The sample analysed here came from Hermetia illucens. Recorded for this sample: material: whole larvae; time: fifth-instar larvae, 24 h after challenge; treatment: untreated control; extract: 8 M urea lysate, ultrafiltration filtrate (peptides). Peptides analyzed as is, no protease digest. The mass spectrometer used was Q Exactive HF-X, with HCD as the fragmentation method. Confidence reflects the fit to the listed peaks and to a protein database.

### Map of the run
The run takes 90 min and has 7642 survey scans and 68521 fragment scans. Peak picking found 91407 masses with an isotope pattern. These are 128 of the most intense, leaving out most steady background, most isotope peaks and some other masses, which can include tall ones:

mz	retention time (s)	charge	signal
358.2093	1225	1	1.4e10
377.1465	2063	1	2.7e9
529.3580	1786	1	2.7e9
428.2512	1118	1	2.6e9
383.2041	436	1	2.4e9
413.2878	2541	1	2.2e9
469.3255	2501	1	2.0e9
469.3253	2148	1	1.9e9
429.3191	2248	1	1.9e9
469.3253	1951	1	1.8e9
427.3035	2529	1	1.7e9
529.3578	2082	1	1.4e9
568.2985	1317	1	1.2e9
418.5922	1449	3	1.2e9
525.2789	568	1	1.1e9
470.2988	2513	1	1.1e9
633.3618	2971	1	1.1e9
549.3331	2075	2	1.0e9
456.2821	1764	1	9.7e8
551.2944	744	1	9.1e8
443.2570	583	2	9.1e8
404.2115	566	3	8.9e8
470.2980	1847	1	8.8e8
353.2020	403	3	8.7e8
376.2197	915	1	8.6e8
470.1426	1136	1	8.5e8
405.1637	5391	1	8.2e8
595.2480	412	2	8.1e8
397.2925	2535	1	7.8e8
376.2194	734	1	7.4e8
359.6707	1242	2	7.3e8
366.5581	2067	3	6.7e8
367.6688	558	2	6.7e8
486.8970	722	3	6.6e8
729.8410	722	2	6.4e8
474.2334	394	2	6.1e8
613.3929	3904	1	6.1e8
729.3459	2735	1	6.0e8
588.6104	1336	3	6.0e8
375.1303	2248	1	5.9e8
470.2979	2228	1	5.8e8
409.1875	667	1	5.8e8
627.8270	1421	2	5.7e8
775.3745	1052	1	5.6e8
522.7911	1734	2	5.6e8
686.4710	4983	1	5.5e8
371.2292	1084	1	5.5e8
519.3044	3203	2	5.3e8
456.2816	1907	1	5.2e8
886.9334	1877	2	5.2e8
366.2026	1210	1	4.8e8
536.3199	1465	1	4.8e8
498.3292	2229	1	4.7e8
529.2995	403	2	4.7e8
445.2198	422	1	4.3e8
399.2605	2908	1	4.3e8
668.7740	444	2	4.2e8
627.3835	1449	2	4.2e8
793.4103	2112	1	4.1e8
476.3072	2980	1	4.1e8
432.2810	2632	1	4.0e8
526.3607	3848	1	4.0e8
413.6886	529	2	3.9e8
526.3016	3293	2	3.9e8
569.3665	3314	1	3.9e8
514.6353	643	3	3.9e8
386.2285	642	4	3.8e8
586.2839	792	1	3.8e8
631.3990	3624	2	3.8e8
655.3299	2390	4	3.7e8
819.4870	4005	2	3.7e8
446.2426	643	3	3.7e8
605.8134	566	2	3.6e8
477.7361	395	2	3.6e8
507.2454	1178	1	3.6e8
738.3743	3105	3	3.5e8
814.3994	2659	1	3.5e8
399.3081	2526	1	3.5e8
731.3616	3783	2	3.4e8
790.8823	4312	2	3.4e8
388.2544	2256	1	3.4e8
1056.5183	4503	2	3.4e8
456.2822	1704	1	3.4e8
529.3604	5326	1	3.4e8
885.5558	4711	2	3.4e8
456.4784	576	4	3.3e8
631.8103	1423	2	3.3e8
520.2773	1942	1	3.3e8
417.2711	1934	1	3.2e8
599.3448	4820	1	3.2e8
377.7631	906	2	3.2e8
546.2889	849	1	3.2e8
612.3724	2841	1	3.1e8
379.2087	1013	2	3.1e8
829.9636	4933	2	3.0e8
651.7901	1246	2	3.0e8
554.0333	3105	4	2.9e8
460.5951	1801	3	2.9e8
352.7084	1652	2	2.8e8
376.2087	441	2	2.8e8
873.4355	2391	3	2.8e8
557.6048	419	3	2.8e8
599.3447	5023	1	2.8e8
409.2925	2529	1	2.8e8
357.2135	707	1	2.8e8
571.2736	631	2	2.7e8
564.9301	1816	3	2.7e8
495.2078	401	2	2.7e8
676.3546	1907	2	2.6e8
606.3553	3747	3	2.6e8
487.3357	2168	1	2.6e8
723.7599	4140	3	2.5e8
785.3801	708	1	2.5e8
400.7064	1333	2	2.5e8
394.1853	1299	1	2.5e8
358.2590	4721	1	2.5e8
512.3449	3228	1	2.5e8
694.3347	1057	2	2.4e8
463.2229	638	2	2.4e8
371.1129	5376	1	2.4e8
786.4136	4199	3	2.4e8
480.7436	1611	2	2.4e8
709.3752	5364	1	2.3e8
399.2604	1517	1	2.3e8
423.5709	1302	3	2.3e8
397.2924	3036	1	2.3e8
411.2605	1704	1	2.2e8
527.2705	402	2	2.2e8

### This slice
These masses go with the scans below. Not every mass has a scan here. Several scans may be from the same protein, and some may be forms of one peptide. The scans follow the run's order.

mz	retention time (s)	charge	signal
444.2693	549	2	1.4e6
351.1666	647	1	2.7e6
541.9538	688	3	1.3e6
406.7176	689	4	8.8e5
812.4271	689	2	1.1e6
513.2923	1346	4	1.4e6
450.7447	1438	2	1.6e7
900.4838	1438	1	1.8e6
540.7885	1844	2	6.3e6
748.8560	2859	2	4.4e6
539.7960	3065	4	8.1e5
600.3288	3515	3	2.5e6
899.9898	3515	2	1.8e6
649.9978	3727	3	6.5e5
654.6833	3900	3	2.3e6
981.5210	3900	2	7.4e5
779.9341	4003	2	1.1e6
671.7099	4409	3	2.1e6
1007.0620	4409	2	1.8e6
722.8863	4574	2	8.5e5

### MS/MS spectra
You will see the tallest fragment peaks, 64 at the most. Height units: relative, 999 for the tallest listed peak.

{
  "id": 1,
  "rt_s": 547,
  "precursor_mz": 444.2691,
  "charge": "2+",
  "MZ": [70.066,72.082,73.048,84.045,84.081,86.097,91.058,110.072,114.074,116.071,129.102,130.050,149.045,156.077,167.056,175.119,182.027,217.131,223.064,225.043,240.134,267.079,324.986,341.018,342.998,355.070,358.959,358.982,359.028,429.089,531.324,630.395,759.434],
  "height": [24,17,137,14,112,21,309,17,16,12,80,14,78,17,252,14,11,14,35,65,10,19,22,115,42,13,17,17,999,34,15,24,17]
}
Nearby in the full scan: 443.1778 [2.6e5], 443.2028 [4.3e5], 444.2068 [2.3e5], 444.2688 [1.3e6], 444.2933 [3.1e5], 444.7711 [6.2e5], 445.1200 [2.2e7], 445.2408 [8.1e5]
Rank 1: KEVATAIR (strong, 90%)
Source protein: Small ribosomal subunit protein uS5 (HERILL_LOCUS12971, A0A7R8V1P3)
Annotated peaks: [(72.08, "immonium V"), (84.05, "immonium E-H2O"), (84.08, "immonium K-NH3"), (86.10, "immonium L/I"), (175.12, "y1"), (240.13, "b2-H2O"), (531.32, "y5"), (630.40, "y6"), (759.43, "y7")]

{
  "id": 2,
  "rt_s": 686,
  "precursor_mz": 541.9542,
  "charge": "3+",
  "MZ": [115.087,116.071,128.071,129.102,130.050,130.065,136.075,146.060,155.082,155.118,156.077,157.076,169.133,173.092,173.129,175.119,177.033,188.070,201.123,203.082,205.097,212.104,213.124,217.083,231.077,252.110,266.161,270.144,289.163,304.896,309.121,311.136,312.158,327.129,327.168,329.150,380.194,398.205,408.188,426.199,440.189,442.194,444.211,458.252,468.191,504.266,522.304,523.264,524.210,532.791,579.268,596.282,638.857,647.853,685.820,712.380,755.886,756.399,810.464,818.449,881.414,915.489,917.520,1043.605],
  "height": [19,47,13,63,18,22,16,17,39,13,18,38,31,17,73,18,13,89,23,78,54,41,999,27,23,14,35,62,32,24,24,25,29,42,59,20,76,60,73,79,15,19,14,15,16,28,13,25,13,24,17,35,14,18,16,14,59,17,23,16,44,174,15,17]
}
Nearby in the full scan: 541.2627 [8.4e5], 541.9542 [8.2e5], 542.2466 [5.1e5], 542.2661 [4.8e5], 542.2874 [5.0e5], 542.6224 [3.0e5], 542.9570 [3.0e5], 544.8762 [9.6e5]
Rank 1: LSENHKPGGTRLVES (very strong, 99%)
Source protein: Small ribosomal subunit protein uS5 (HERILL_LOCUS12971, A0A7R8V1P3)
Annotated peaks: [(173.13, "a2"), (201.12, "b2"), (217.08, "y2-H2O"), (312.16, "b3-H2O"), (426.20, "b4-H2O"), (444.21, "b4"), (458.25, "y9++"), (504.27, "y14+++"), (522.30, "y10++"), (638.86, "y12-H2O++"), (647.85, "y12++"), (712.38, "y13++"), (755.89, "y14++"), (818.45, "y8"), (915.49, "y9"), (1043.61, "y10")]

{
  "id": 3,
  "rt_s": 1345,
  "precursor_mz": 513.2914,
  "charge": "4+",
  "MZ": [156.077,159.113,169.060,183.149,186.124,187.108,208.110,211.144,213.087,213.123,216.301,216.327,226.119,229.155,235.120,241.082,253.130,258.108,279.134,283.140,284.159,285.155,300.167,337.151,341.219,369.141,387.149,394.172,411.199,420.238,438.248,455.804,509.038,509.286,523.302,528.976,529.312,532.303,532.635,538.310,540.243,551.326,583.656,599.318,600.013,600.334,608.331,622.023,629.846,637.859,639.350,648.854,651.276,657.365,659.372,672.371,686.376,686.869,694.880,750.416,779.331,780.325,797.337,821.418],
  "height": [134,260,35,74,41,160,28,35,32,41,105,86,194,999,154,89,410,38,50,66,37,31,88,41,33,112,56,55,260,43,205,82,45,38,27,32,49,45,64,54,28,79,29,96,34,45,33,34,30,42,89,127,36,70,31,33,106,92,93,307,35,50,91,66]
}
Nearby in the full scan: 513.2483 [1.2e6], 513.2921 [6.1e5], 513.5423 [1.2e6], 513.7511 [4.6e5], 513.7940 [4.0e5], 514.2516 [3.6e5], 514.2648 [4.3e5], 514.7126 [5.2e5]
Rank 1: SVVPVRRGYWGNKIGKPH (strong, 90%)
Source protein: Small ribosomal subunit protein uS5 (HERILL_LOCUS12971, A0A7R8V1P3)
Annotated peaks: [(156.08, "y1"), (159.11, "a2"), (187.11, "b2"), (235.12, "y2-H2O"), (253.13, "y2"), (300.17, "internal GNK"), (420.24, "y4-H2O"), (438.25, "y4"), (509.04, "precursor-NH3++++"), (509.29, "precursor-NH3++++ 13C"), (538.31, "b14+++"), (551.33, "y5"), (600.01, "b16+++"), (622.02, "y16+++"), (686.38, "b12++"), (750.42, "b13++")]

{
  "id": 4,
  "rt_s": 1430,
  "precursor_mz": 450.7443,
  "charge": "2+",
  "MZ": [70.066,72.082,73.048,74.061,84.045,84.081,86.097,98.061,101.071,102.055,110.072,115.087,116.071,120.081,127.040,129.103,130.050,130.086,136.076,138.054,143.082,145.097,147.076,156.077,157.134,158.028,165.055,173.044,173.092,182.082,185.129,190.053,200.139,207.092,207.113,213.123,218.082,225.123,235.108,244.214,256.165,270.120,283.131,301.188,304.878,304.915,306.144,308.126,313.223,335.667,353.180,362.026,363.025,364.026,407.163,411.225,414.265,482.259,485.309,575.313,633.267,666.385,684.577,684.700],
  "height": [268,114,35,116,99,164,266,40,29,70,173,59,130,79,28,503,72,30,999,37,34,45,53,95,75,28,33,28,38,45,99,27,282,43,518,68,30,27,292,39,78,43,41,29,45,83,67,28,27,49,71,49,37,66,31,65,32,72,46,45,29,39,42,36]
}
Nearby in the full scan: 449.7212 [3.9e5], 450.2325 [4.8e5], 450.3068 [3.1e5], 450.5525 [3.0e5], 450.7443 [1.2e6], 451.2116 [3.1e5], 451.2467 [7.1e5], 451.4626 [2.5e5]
Rank 1: YAAIAKTY (very strong, 99%)
Source protein: Small ribosomal subunit protein uS5 (HERILL_LOCUS12971, A0A7R8V1P3)
Annotated peaks: [(74.06, "immonium T"), (84.08, "immonium K-NH3"), (86.10, "immonium L/I"), (136.08, "immonium Y"), (182.08, "y1"), (207.11, "a2"), (235.11, "b2"), (256.17, "internal AAI"), (283.13, "y2"), (301.19, "internal AKT"), (306.14, "b3"), (313.22, "internal IAK"), (411.23, "y3"), (482.26, "y4"), (666.39, "y6")]

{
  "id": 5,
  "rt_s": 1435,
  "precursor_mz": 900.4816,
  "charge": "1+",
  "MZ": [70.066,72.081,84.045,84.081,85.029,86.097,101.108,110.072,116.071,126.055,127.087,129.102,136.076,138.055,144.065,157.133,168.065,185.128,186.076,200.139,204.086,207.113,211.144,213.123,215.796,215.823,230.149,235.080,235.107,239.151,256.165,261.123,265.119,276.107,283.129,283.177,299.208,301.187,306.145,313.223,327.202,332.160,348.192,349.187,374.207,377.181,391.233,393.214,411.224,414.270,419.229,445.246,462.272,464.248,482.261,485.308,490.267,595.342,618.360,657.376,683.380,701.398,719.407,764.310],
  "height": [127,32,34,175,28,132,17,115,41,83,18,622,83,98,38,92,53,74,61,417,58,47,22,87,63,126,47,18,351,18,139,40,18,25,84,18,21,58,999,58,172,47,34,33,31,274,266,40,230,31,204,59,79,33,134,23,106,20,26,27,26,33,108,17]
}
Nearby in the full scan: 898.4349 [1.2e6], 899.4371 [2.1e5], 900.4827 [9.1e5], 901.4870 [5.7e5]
The same neutral mass as scan 4, in a different charge state and at about the same time. The peaks in common include that scan's b2, b3, y2, y3 and y4.
Rank 1: YAAIAKTY (very strong, 99%)
Source protein: Small ribosomal subunit protein uS5 (HERILL_LOCUS12971, A0A7R8V1P3)
Annotated peaks: [(84.08, "immonium K-NH3"), (86.10, "immonium L/I"), (101.11, "immonium K"), (136.08, "immonium Y"), (207.11, "a2"), (235.11, "b2"), (256.17, "internal AAI"), (265.12, "y2-H2O"), (283.13, "y2"), (283.18, "internal AKT-H2O"), (301.19, "internal AKT"), (306.15, "b3"), (313.22, "internal IAK"), (327.20, "internal AAIA"), (391.23, "a4"), (393.21, "y3-H2O"), (411.22, "y3"), (414.27, "internal IAKT"), (419.23, "b4"), (462.27, "a5"), (464.25, "y4-H2O"), (482.26, "y4"), (490.27, "b5"), (595.34, "y5"), (618.36, "b6"), (701.40, "b7-H2O"), (719.41, "b7")]

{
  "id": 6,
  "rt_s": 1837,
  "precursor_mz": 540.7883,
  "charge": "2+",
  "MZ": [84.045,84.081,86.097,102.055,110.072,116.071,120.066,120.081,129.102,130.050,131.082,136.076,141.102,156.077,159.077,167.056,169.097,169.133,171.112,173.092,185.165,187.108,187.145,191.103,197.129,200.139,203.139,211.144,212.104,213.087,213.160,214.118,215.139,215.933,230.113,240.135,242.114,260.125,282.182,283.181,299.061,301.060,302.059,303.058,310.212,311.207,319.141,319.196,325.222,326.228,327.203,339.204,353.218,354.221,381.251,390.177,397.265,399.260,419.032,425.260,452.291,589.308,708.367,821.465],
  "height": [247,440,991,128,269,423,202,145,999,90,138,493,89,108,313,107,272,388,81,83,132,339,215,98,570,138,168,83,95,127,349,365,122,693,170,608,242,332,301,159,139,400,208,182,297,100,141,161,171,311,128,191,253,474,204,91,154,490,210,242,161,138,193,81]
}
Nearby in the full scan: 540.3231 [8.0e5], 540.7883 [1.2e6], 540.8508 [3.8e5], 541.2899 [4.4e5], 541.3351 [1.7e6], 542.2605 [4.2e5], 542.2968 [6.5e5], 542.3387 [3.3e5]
Rank 1: TGTLGNFAKAT (very strong, 99%)
Source protein: Small ribosomal subunit protein uS5 (HERILL_LOCUS12971, A0A7R8V1P3)
Annotated peaks: [(84.08, "immonium K-NH3"), (86.10, "immonium L/I"), (102.06, "y1-H2O"), (120.07, "y1"), (120.08, "immonium F"), (131.08, "a2"), (159.08, "b2"), (173.09, "y2-H2O"), (191.10, "y2"), (242.11, "b3-H2O"), (260.13, "b3"), (319.20, "y3"), (708.37, "y7")]

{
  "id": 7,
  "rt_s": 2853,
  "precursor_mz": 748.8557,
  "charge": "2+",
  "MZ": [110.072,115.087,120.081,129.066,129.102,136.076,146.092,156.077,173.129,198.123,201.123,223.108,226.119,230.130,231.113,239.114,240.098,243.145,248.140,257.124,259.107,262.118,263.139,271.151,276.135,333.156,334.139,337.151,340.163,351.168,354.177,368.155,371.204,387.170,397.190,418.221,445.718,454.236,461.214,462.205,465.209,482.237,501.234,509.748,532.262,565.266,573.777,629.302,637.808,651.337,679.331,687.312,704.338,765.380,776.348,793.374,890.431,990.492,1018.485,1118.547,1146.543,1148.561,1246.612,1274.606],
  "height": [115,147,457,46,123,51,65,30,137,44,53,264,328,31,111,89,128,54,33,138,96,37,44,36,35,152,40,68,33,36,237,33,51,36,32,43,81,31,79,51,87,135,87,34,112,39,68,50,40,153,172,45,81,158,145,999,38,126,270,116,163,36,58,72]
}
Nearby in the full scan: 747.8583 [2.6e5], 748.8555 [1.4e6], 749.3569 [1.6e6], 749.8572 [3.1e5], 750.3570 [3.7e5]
Rank 1: RNFNFNPQQQFG (very strong, 99%)
Source protein: DUF4794 domain-containing protein (HERILL_LOCUS11952, A0A7R8UYM0)
Annotated peaks: [(120.08, "immonium F"), (198.12, "internal PQ-CO"), (223.11, "y2"), (226.12, "internal PQ"), (248.14, "internal QF-CO"), (257.12, "internal QQ"), (262.12, "internal NF"), (271.15, "b2"), (276.14, "internal QF"), (333.16, "y3-H2O"), (334.14, "y3-NH3"), (340.16, "internal NPQ"), (351.17, "y3"), (354.18, "internal PQQ"), (397.19, "b6++"), (418.22, "b3"), (445.72, "b7++"), (461.21, "y4-H2O"), (462.21, "y4-NH3"), (482.24, "internal PQQQ"), (501.23, "b8-NH3++"), (509.75, "b8++"), (532.26, "b4"), (565.27, "b9-NH3++"), (573.78, "b9++"), (629.30, "internal PQQQF"), (637.81, "b10++"), (651.34, "a5"), (679.33, "b5"), (687.31, "y6-NH3"), (704.34, "y6"), (765.38, "a6"), (776.35, "b6-NH3"), (793.37, "b6"), (890.43, "b7"), (990.49, "a8"), (1018.49, "b8"), (1118.55, "a9"), (1146.54, "b9"), (1246.61, "a10"), (1274.61, "b10")]

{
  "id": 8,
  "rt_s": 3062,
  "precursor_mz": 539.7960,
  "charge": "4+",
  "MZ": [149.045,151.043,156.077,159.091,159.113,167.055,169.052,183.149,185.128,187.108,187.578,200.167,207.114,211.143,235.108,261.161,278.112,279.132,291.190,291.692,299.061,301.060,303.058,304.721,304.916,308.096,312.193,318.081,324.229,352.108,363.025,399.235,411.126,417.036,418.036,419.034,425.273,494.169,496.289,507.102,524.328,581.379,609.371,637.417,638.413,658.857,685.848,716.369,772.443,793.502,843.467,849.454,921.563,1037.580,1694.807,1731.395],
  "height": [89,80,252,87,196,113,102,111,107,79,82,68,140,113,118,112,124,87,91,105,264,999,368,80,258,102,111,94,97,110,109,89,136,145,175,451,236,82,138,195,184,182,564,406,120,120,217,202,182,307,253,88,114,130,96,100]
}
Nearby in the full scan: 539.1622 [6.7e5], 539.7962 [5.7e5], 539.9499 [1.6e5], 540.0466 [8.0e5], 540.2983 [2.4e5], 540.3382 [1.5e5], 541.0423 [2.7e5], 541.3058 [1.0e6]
Rank 1: IREPIYAYNDQGVLVRIH (very strong, 99%)
Source protein: DUF4794 domain-containing protein (HERILL_LOCUS11952, A0A7R8UYM0)
Annotated peaks: [(156.08, "y1"), (399.24, "b3"), (496.29, "b4"), (524.33, "y4"), (581.38, "a5"), (609.37, "b5"), (637.42, "y5"), (772.44, "b6"), (793.50, "y7"), (843.47, "b7"), (921.56, "y8")]

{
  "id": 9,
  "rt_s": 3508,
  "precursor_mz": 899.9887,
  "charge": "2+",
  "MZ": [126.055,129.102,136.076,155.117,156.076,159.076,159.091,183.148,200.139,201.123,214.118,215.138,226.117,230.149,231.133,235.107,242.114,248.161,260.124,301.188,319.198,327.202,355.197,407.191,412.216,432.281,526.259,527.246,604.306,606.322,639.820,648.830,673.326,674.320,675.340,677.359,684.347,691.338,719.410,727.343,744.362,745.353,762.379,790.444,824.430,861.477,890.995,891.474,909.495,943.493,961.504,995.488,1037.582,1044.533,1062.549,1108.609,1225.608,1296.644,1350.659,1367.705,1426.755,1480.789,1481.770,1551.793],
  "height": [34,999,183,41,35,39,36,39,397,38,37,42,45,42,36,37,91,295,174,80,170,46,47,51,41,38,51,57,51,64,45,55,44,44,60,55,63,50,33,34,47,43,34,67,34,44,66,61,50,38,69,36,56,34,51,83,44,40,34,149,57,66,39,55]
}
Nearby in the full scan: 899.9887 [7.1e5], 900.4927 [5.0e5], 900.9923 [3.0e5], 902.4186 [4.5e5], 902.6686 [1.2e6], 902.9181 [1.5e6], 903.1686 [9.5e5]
Against scan 6, the neutral mass is about 718.40 Da heavier. Recurring here: scan 6's b2 and b3. Moved by the same mass: that scan's y2 to 909.50 (y9 here), y3 to 1037.58 (y10 here), y7 to 1426.76 (y14 here).
Rank 1: TGTLGNFAKATYAAIAKT (very strong, 99%)
Source protein: Small ribosomal subunit protein uS5 (HERILL_LOCUS12971, A0A7R8V1P3)
Annotated peaks: [(136.08, "immonium Y"), (159.08, "b2"), (200.14, "internal AK"), (215.14, "internal TL"), (230.15, "y2-H2O"), (231.13, "y2-NH3"), (235.11, "internal YA"), (242.11, "b3-H2O"), (248.16, "y2"), (260.12, "b3"), (301.19, "y3-H2O"), (319.20, "y3"), (327.20, "internal AAIA"), (355.20, "b4-H2O"), (407.19, "internal ATYA"), (412.22, "b5-H2O"), (432.28, "y4"), (526.26, "b6-H2O"), (527.25, "b6-NH3"), (604.31, "b12-H2O++"), (639.82, "b13-H2O++"), (648.83, "b13++"), (673.33, "b7-H2O"), (674.32, "b7-NH3"), (675.34, "b14-H2O++"), (684.35, "b14++"), (691.34, "b7"), (719.41, "y7-H2O"), (744.36, "b8-H2O"), (745.35, "b8-NH3"), (762.38, "b8"), (891.00, "precursor-H2O++"), (891.47, "precursor-NH3++"), (909.50, "y9"), (943.49, "b10-H2O"), (961.50, "b10"), (1037.58, "y10"), (1044.53, "b11-H2O"), (1062.55, "b11"), (1108.61, "y11"), (1225.61, "b12"), (1296.64, "b13"), (1350.66, "b14-NH3"), (1367.71, "b14"), (1426.76, "y14"), (1480.79, "b15"), (1551.79, "b16")]

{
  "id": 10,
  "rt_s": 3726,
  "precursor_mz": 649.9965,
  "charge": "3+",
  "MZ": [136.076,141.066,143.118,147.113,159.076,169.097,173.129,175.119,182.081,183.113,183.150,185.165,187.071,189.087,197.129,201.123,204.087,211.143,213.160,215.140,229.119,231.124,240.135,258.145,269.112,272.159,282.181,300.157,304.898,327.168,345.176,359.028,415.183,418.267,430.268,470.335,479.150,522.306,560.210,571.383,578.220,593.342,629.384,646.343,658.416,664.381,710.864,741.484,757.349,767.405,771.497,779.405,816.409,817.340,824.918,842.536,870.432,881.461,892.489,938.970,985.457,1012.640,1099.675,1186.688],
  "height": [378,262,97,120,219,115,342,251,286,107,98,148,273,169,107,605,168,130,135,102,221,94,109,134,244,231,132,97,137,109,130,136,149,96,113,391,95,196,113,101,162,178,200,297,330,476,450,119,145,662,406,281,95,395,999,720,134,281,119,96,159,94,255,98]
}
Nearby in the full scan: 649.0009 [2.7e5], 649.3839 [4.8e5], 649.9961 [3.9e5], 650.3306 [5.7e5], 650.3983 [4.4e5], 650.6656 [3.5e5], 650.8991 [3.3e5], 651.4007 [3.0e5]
Rank 1: ADIDLENRELDAASFIR (very strong, 99%)
Source protein: Angiotensin-converting enzyme (HERILL_LOCUS8361, A0A7R8UT13)
Annotated peaks: [(159.08, "a2"), (175.12, "y1"), (187.07, "b2"), (272.16, "a3"), (300.16, "b3"), (415.18, "b4"), (522.31, "y4"), (593.34, "y5"), (646.34, "y11++"), (664.38, "y6"), (710.86, "y12++"), (767.41, "y13++"), (779.41, "y7"), (816.41, "y14-NH3++"), (824.92, "y14++"), (881.46, "y15++"), (892.49, "y8"), (938.97, "y16++")]

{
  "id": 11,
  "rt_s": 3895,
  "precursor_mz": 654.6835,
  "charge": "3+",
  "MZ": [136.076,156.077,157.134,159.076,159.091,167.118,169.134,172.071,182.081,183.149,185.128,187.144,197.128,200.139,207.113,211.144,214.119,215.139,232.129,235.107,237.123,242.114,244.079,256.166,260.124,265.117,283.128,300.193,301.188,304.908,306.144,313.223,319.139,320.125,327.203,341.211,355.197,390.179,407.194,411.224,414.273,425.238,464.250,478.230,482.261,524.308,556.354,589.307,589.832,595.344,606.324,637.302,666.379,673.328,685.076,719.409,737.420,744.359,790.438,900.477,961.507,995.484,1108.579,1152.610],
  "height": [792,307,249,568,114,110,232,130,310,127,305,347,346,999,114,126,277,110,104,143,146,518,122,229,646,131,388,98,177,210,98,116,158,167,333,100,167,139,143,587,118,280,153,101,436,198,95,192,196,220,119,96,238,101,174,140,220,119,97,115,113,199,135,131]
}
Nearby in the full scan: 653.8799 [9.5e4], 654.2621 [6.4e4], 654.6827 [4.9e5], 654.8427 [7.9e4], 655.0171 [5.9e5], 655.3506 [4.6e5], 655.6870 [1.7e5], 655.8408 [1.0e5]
Against scan 9, this peptide measures about 163.07 Da heavier. Shared peaks include scan 9's b2, b3 and b10. Moved by the same mass: scan 9's y2 to 411.22 (y3 here), y3 to 482.26 (y4 here), y4 to 595.34 (y5 here).
Rank 1: TGTLGNFAKATYAAIAKTY (very strong, 99%)
Source protein: Small ribosomal subunit protein uS5 (HERILL_LOCUS12971, A0A7R8V1P3)
Annotated peaks: [(136.08, "immonium Y"), (157.13, "internal AI-CO"), (159.08, "b2"), (172.07, "internal GN"), (182.08, "y1"), (185.13, "internal AI"), (187.14, "internal TL-CO"), (197.13, "internal TL-H2O"), (200.14, "internal AK"), (207.11, "internal YA-CO"), (215.14, "internal TL"), (232.13, "a3"), (235.11, "internal YA"), (242.11, "b3-H2O"), (256.17, "internal AAI"), (260.12, "b3"), (265.12, "y2-H2O"), (283.13, "y2"), (301.19, "internal KAT"), (306.14, "internal YAA"), (313.22, "internal IAK"), (319.14, "internal GNF"), (327.20, "internal AAIA"), (355.20, "b4-H2O"), (390.18, "internal GNFA"), (407.19, "internal ATYA"), (411.22, "y3"), (414.27, "internal IAKT"), (464.25, "y4-H2O"), (482.26, "y4"), (595.34, "y5"), (666.38, "y6"), (673.33, "b7-H2O"), (719.41, "y7-H2O"), (737.42, "y7"), (744.36, "b8-H2O"), (900.48, "y8"), (961.51, "b10")]

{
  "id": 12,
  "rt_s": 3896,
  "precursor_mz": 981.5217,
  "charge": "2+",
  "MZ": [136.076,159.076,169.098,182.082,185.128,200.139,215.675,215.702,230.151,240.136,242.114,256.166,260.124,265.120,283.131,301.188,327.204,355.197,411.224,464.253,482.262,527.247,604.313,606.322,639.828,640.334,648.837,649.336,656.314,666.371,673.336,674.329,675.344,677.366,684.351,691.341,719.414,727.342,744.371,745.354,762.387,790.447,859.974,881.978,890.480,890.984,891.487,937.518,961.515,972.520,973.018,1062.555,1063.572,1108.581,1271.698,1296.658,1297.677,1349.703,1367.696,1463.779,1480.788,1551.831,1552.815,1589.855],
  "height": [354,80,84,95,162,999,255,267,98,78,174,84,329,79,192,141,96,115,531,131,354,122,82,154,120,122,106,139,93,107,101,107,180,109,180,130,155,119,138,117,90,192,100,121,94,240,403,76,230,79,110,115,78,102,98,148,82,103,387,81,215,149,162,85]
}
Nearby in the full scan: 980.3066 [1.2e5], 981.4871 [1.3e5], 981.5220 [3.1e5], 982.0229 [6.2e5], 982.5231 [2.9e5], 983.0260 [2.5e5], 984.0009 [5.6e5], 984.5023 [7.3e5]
The same neutral mass as scan 11, at another charge and at about the same time. Shared peaks include scan 11's b2, b3, b10, y1, y2, y3 and y4.
Rank 1: TGTLGNFAKATYAAIAKTY (very strong, 99%)
Source protein: Small ribosomal subunit protein uS5 (HERILL_LOCUS12971, A0A7R8V1P3)
Annotated peaks: [(136.08, "immonium Y"), (159.08, "b2"), (182.08, "y1"), (185.13, "internal AI"), (200.14, "internal AK"), (230.15, "internal KT"), (242.11, "b3-H2O"), (256.17, "internal AAI"), (260.12, "b3"), (265.12, "y2-H2O"), (283.13, "y2"), (301.19, "internal KAT"), (327.20, "internal AAIA"), (355.20, "b4-H2O"), (411.22, "y3"), (464.25, "y4-H2O"), (482.26, "y4"), (527.25, "b6-NH3"), (604.31, "b12-H2O++"), (639.83, "b13-H2O++"), (640.33, "b13-H2O++ 13C"), (648.84, "b13++"), (649.34, "b13++ 13C"), (673.34, "b7-H2O"), (675.34, "b14-H2O++"), (684.35, "b14++"), (691.34, "b7"), (719.41, "y7-H2O"), (744.37, "b8-H2O"), (745.35, "b8-NH3"), (762.39, "b8"), (881.98, "b18-H2O++"), (890.48, "b9"), (890.98, "b18++"), (891.49, "b18++ 13C"), (961.52, "b10"), (972.52, "precursor-H2O++"), (973.02, "precursor-NH3++"), (1062.56, "b11"), (1271.70, "y12"), (1296.66, "b13"), (1349.70, "b14-H2O"), (1367.70, "b14"), (1480.79, "b15"), (1551.83, "b16"), (1589.86, "y15")]

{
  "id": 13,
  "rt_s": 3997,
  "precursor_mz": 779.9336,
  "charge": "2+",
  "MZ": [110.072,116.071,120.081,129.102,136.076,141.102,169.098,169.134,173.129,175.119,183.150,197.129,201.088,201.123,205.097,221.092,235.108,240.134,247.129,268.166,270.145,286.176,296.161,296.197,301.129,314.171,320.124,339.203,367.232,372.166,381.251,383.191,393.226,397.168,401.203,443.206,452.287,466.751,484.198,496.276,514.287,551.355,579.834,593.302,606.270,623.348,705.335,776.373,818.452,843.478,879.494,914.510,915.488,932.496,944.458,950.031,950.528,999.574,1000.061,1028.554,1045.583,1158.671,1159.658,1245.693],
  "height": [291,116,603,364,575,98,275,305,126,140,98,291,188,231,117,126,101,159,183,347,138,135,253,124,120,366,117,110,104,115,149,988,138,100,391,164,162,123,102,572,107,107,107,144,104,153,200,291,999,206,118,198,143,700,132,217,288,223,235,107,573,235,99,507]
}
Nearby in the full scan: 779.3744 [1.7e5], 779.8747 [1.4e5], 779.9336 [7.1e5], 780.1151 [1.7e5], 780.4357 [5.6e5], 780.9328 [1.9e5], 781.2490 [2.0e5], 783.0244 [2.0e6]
Rank 1: [+42.0106]-ASISLLNPKAEFAR (very strong, 99%)
Source protein: Chaperonin (HERILL_LOCUS9608, A0A7R8UTU2)
Annotated peaks: [(120.08, "immonium F"), (173.13, "internal SI-CO"), (175.12, "y1"), (201.09, "b2"), (201.12, "internal SI"), (286.18, "a3"), (296.16, "b3-H2O"), (314.17, "b3"), (383.19, "b4-H2O"), (393.23, "y3"), (401.20, "b4"), (466.75, "y8++"), (496.28, "b5-H2O"), (514.29, "b5"), (579.83, "y10++"), (593.30, "y5"), (623.35, "y11++"), (818.45, "y7"), (932.50, "y8"), (1028.55, "y9-NH3"), (1045.58, "y9"), (1158.67, "y10"), (1245.69, "y11")]

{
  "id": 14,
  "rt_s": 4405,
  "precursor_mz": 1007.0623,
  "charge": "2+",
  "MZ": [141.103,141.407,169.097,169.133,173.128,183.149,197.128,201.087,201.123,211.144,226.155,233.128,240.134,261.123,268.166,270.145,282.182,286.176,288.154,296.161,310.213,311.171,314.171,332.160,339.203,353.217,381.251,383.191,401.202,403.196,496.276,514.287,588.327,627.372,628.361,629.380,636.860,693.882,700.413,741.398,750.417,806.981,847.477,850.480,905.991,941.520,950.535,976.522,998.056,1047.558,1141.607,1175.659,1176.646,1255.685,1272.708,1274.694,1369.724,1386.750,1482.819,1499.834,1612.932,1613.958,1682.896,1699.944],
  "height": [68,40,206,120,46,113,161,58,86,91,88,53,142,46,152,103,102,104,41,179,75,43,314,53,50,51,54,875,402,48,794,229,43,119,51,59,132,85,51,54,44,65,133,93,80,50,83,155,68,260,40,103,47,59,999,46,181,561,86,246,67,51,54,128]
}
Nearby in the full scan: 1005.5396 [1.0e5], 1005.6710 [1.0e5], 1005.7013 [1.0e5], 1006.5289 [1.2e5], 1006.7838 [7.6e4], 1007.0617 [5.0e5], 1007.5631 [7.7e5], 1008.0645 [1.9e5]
Compared with scan 13, the neutral mass is about 454.26 Da heavier. Recurring here: scan 13's b2, b3, b4 and b5. Shifted by that mass: that scan's y1 to 629.38 (y6 here), y3 to 847.48 (y8 here), y5 to 1047.56 (y10 here), y7 to 1272.71 (y12 here), y8 to 1386.75 (y13 here).
Rank 1: [+42.0106]-ASISLLNPKAEFARAAQAL (very strong, 99%)
Source protein: Chaperonin (HERILL_LOCUS9608, A0A7R8UTU2)
Annotated peaks: [(173.13, "internal SI-CO"), (201.09, "b2"), (201.12, "internal SI"), (226.16, "internal PK"), (270.15, "internal SIS-H2O"), (286.18, "a3"), (288.15, "internal SIS"), (296.16, "b3-H2O"), (314.17, "b3"), (383.19, "b4-H2O"), (401.20, "b4"), (496.28, "b5-H2O"), (514.29, "b5"), (588.33, "y11++"), (627.37, "b6"), (629.38, "y6"), (636.86, "y12++"), (693.88, "y13++"), (700.41, "y7"), (750.42, "y14++"), (847.48, "y8"), (850.48, "y16++"), (905.99, "b17++"), (941.52, "b18++"), (950.54, "y18++"), (976.52, "y9"), (998.06, "precursor-H2O++"), (1047.56, "y10"), (1175.66, "y11"), (1255.69, "y12-NH3"), (1272.71, "y12"), (1369.72, "y13-NH3"), (1386.75, "y13"), (1482.82, "y14-NH3"), (1499.83, "y14"), (1612.93, "y15"), (1682.90, "b16"), (1699.94, "y16")]

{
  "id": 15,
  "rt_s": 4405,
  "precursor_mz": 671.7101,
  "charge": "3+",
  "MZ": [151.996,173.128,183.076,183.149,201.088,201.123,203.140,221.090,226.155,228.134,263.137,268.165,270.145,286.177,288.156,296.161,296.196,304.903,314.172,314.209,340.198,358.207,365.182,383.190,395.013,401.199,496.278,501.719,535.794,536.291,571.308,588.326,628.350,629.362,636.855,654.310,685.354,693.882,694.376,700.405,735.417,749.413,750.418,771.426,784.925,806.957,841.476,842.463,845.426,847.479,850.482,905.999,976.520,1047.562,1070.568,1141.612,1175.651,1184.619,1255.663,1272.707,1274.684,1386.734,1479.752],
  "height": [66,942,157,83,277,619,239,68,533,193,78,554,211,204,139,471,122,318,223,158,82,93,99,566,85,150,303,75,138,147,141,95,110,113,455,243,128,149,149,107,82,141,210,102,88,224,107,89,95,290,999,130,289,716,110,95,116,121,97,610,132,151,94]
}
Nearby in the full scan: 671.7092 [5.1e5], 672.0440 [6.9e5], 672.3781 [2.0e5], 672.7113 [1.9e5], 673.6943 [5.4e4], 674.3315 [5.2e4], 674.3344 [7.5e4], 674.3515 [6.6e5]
The same neutral mass as scan 14, in a different charge state and at about the same time. The peaks in common include that scan's y11, y11++, y12, y12++, y13, y13++, y14++ and y16++.
Rank 1: [+42.0106]-ASISLLNPKAEFARAAQAL (very strong, 99%)
Source protein: Chaperonin (HERILL_LOCUS9608, A0A7R8UTU2)
Annotated peaks: [(173.13, "internal SI-CO"), (183.08, "b2-H2O"), (201.09, "b2"), (201.12, "internal SI"), (203.14, "y2"), (226.16, "internal PK"), (228.13, "internal LN"), (270.15, "internal SIS-H2O"), (286.18, "a3"), (288.16, "internal SIS"), (296.16, "b3-H2O"), (296.20, "internal ISL-H2O"), (314.17, "b3"), (314.21, "internal ISL"), (340.20, "internal NPK"), (383.19, "b4-H2O"), (401.20, "b4"), (496.28, "b5-H2O"), (588.33, "y11++"), (628.35, "y12-NH3++"), (629.36, "y6"), (636.86, "y12++"), (685.35, "y13-NH3++"), (693.88, "y13++"), (700.41, "y7"), (750.42, "y14++"), (806.96, "y15++"), (841.48, "y16-H2O++"), (847.48, "y8"), (850.48, "y16++"), (906.00, "b17++"), (976.52, "y9"), (1047.56, "y10"), (1175.65, "y11"), (1255.66, "y12-NH3"), (1272.71, "y12"), (1386.73, "y13")]

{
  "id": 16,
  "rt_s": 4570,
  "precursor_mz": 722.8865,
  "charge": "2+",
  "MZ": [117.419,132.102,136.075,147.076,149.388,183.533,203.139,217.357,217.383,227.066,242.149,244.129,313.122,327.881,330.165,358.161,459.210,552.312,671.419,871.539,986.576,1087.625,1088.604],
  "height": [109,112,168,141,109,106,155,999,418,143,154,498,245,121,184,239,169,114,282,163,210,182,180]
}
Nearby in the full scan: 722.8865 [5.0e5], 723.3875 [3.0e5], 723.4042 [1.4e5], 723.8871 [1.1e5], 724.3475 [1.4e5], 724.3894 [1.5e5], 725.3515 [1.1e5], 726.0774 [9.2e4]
Rank 1: [+42.0106]-SDLTDSIARLQAL (very strong, 99%)
Source protein: Uncharacterized protein (HERILL_LOCUS8938, A0A7R8USC4)
Annotated peaks: [(132.10, "y1"), (203.14, "y2"), (227.07, "b2-H2O"), (330.17, "a3"), (358.16, "b3"), (459.21, "b4"), (671.42, "y6"), (871.54, "y8"), (986.58, "y9"), (1087.63, "y10")]

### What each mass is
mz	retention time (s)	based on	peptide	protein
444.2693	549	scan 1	KEVATAIR	Small ribosomal subunit protein uS5 (A0A7R8V1P3)
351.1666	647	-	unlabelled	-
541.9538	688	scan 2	LSENHKPGGTRLVES	Small ribosomal subunit protein uS5 (A0A7R8V1P3)
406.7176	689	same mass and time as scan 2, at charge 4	LSENHKPGGTRLVES	Small ribosomal subunit protein uS5 (A0A7R8V1P3)
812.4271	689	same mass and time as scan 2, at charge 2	LSENHKPGGTRLVES	Small ribosomal subunit protein uS5 (A0A7R8V1P3)
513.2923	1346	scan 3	SVVPVRRGYWGNKIGKPH	Small ribosomal subunit protein uS5 (A0A7R8V1P3)
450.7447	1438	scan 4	YAAIAKTY	Small ribosomal subunit protein uS5 (A0A7R8V1P3)
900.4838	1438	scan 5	YAAIAKTY	Small ribosomal subunit protein uS5 (A0A7R8V1P3)
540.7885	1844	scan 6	TGTLGNFAKAT	Small ribosomal subunit protein uS5 (A0A7R8V1P3)
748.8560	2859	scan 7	RNFNFNPQQQFG	DUF4794 domain-containing protein (A0A7R8UYM0)
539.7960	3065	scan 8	IREPIYAYNDQGVLVRIH	DUF4794 domain-containing protein (A0A7R8UYM0)
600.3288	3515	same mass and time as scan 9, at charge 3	TGTLGNFAKATYAAIAKT	Small ribosomal subunit protein uS5 (A0A7R8V1P3)
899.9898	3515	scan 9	TGTLGNFAKATYAAIAKT	Small ribosomal subunit protein uS5 (A0A7R8V1P3)
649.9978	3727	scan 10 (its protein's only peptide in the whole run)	ADIDLENRELDAASFIR	Angiotensin-converting enzyme (A0A7R8UT13) (rests on one peptide)
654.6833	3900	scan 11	TGTLGNFAKATYAAIAKTY	Small ribosomal subunit protein uS5 (A0A7R8V1P3)
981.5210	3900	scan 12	TGTLGNFAKATYAAIAKTY	Small ribosomal subunit protein uS5 (A0A7R8V1P3)
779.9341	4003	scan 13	[+42.0106]-ASISLLNPKAEFAR	Chaperonin (A0A7R8UTU2)
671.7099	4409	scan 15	[+42.0106]-ASISLLNPKAEFARAAQAL	Chaperonin (A0A7R8UTU2)
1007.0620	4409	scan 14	[+42.0106]-ASISLLNPKAEFARAAQAL	Chaperonin (A0A7R8UTU2)
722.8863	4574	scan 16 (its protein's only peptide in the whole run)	[+42.0106]-SDLTDSIARLQAL	Uncharacterized protein (A0A7R8USC4) (rests on one peptide)

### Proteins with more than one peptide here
- Scans 1, 2, 3, 4, 5, 6, 9, 11 and 12: 7 peptides of Small ribosomal subunit protein uS5 (HERILL_LOCUS12971, A0A7R8V1P3). These scans cover residues 130-137, 146-163, 215-233 and 258-272 of its 272 residues.
- Scans 7 and 8: 2 peptides of DUF4794 domain-containing protein (HERILL_LOCUS11952, A0A7R8UYM0). These scans cover residues 151-162 and 270-287 of its 289 residues.
- Scans 13, 14 and 15: 2 peptides of Chaperonin (HERILL_LOCUS9608, A0A7R8UTU2). These scans cover residues 2-20 of its 531 residues.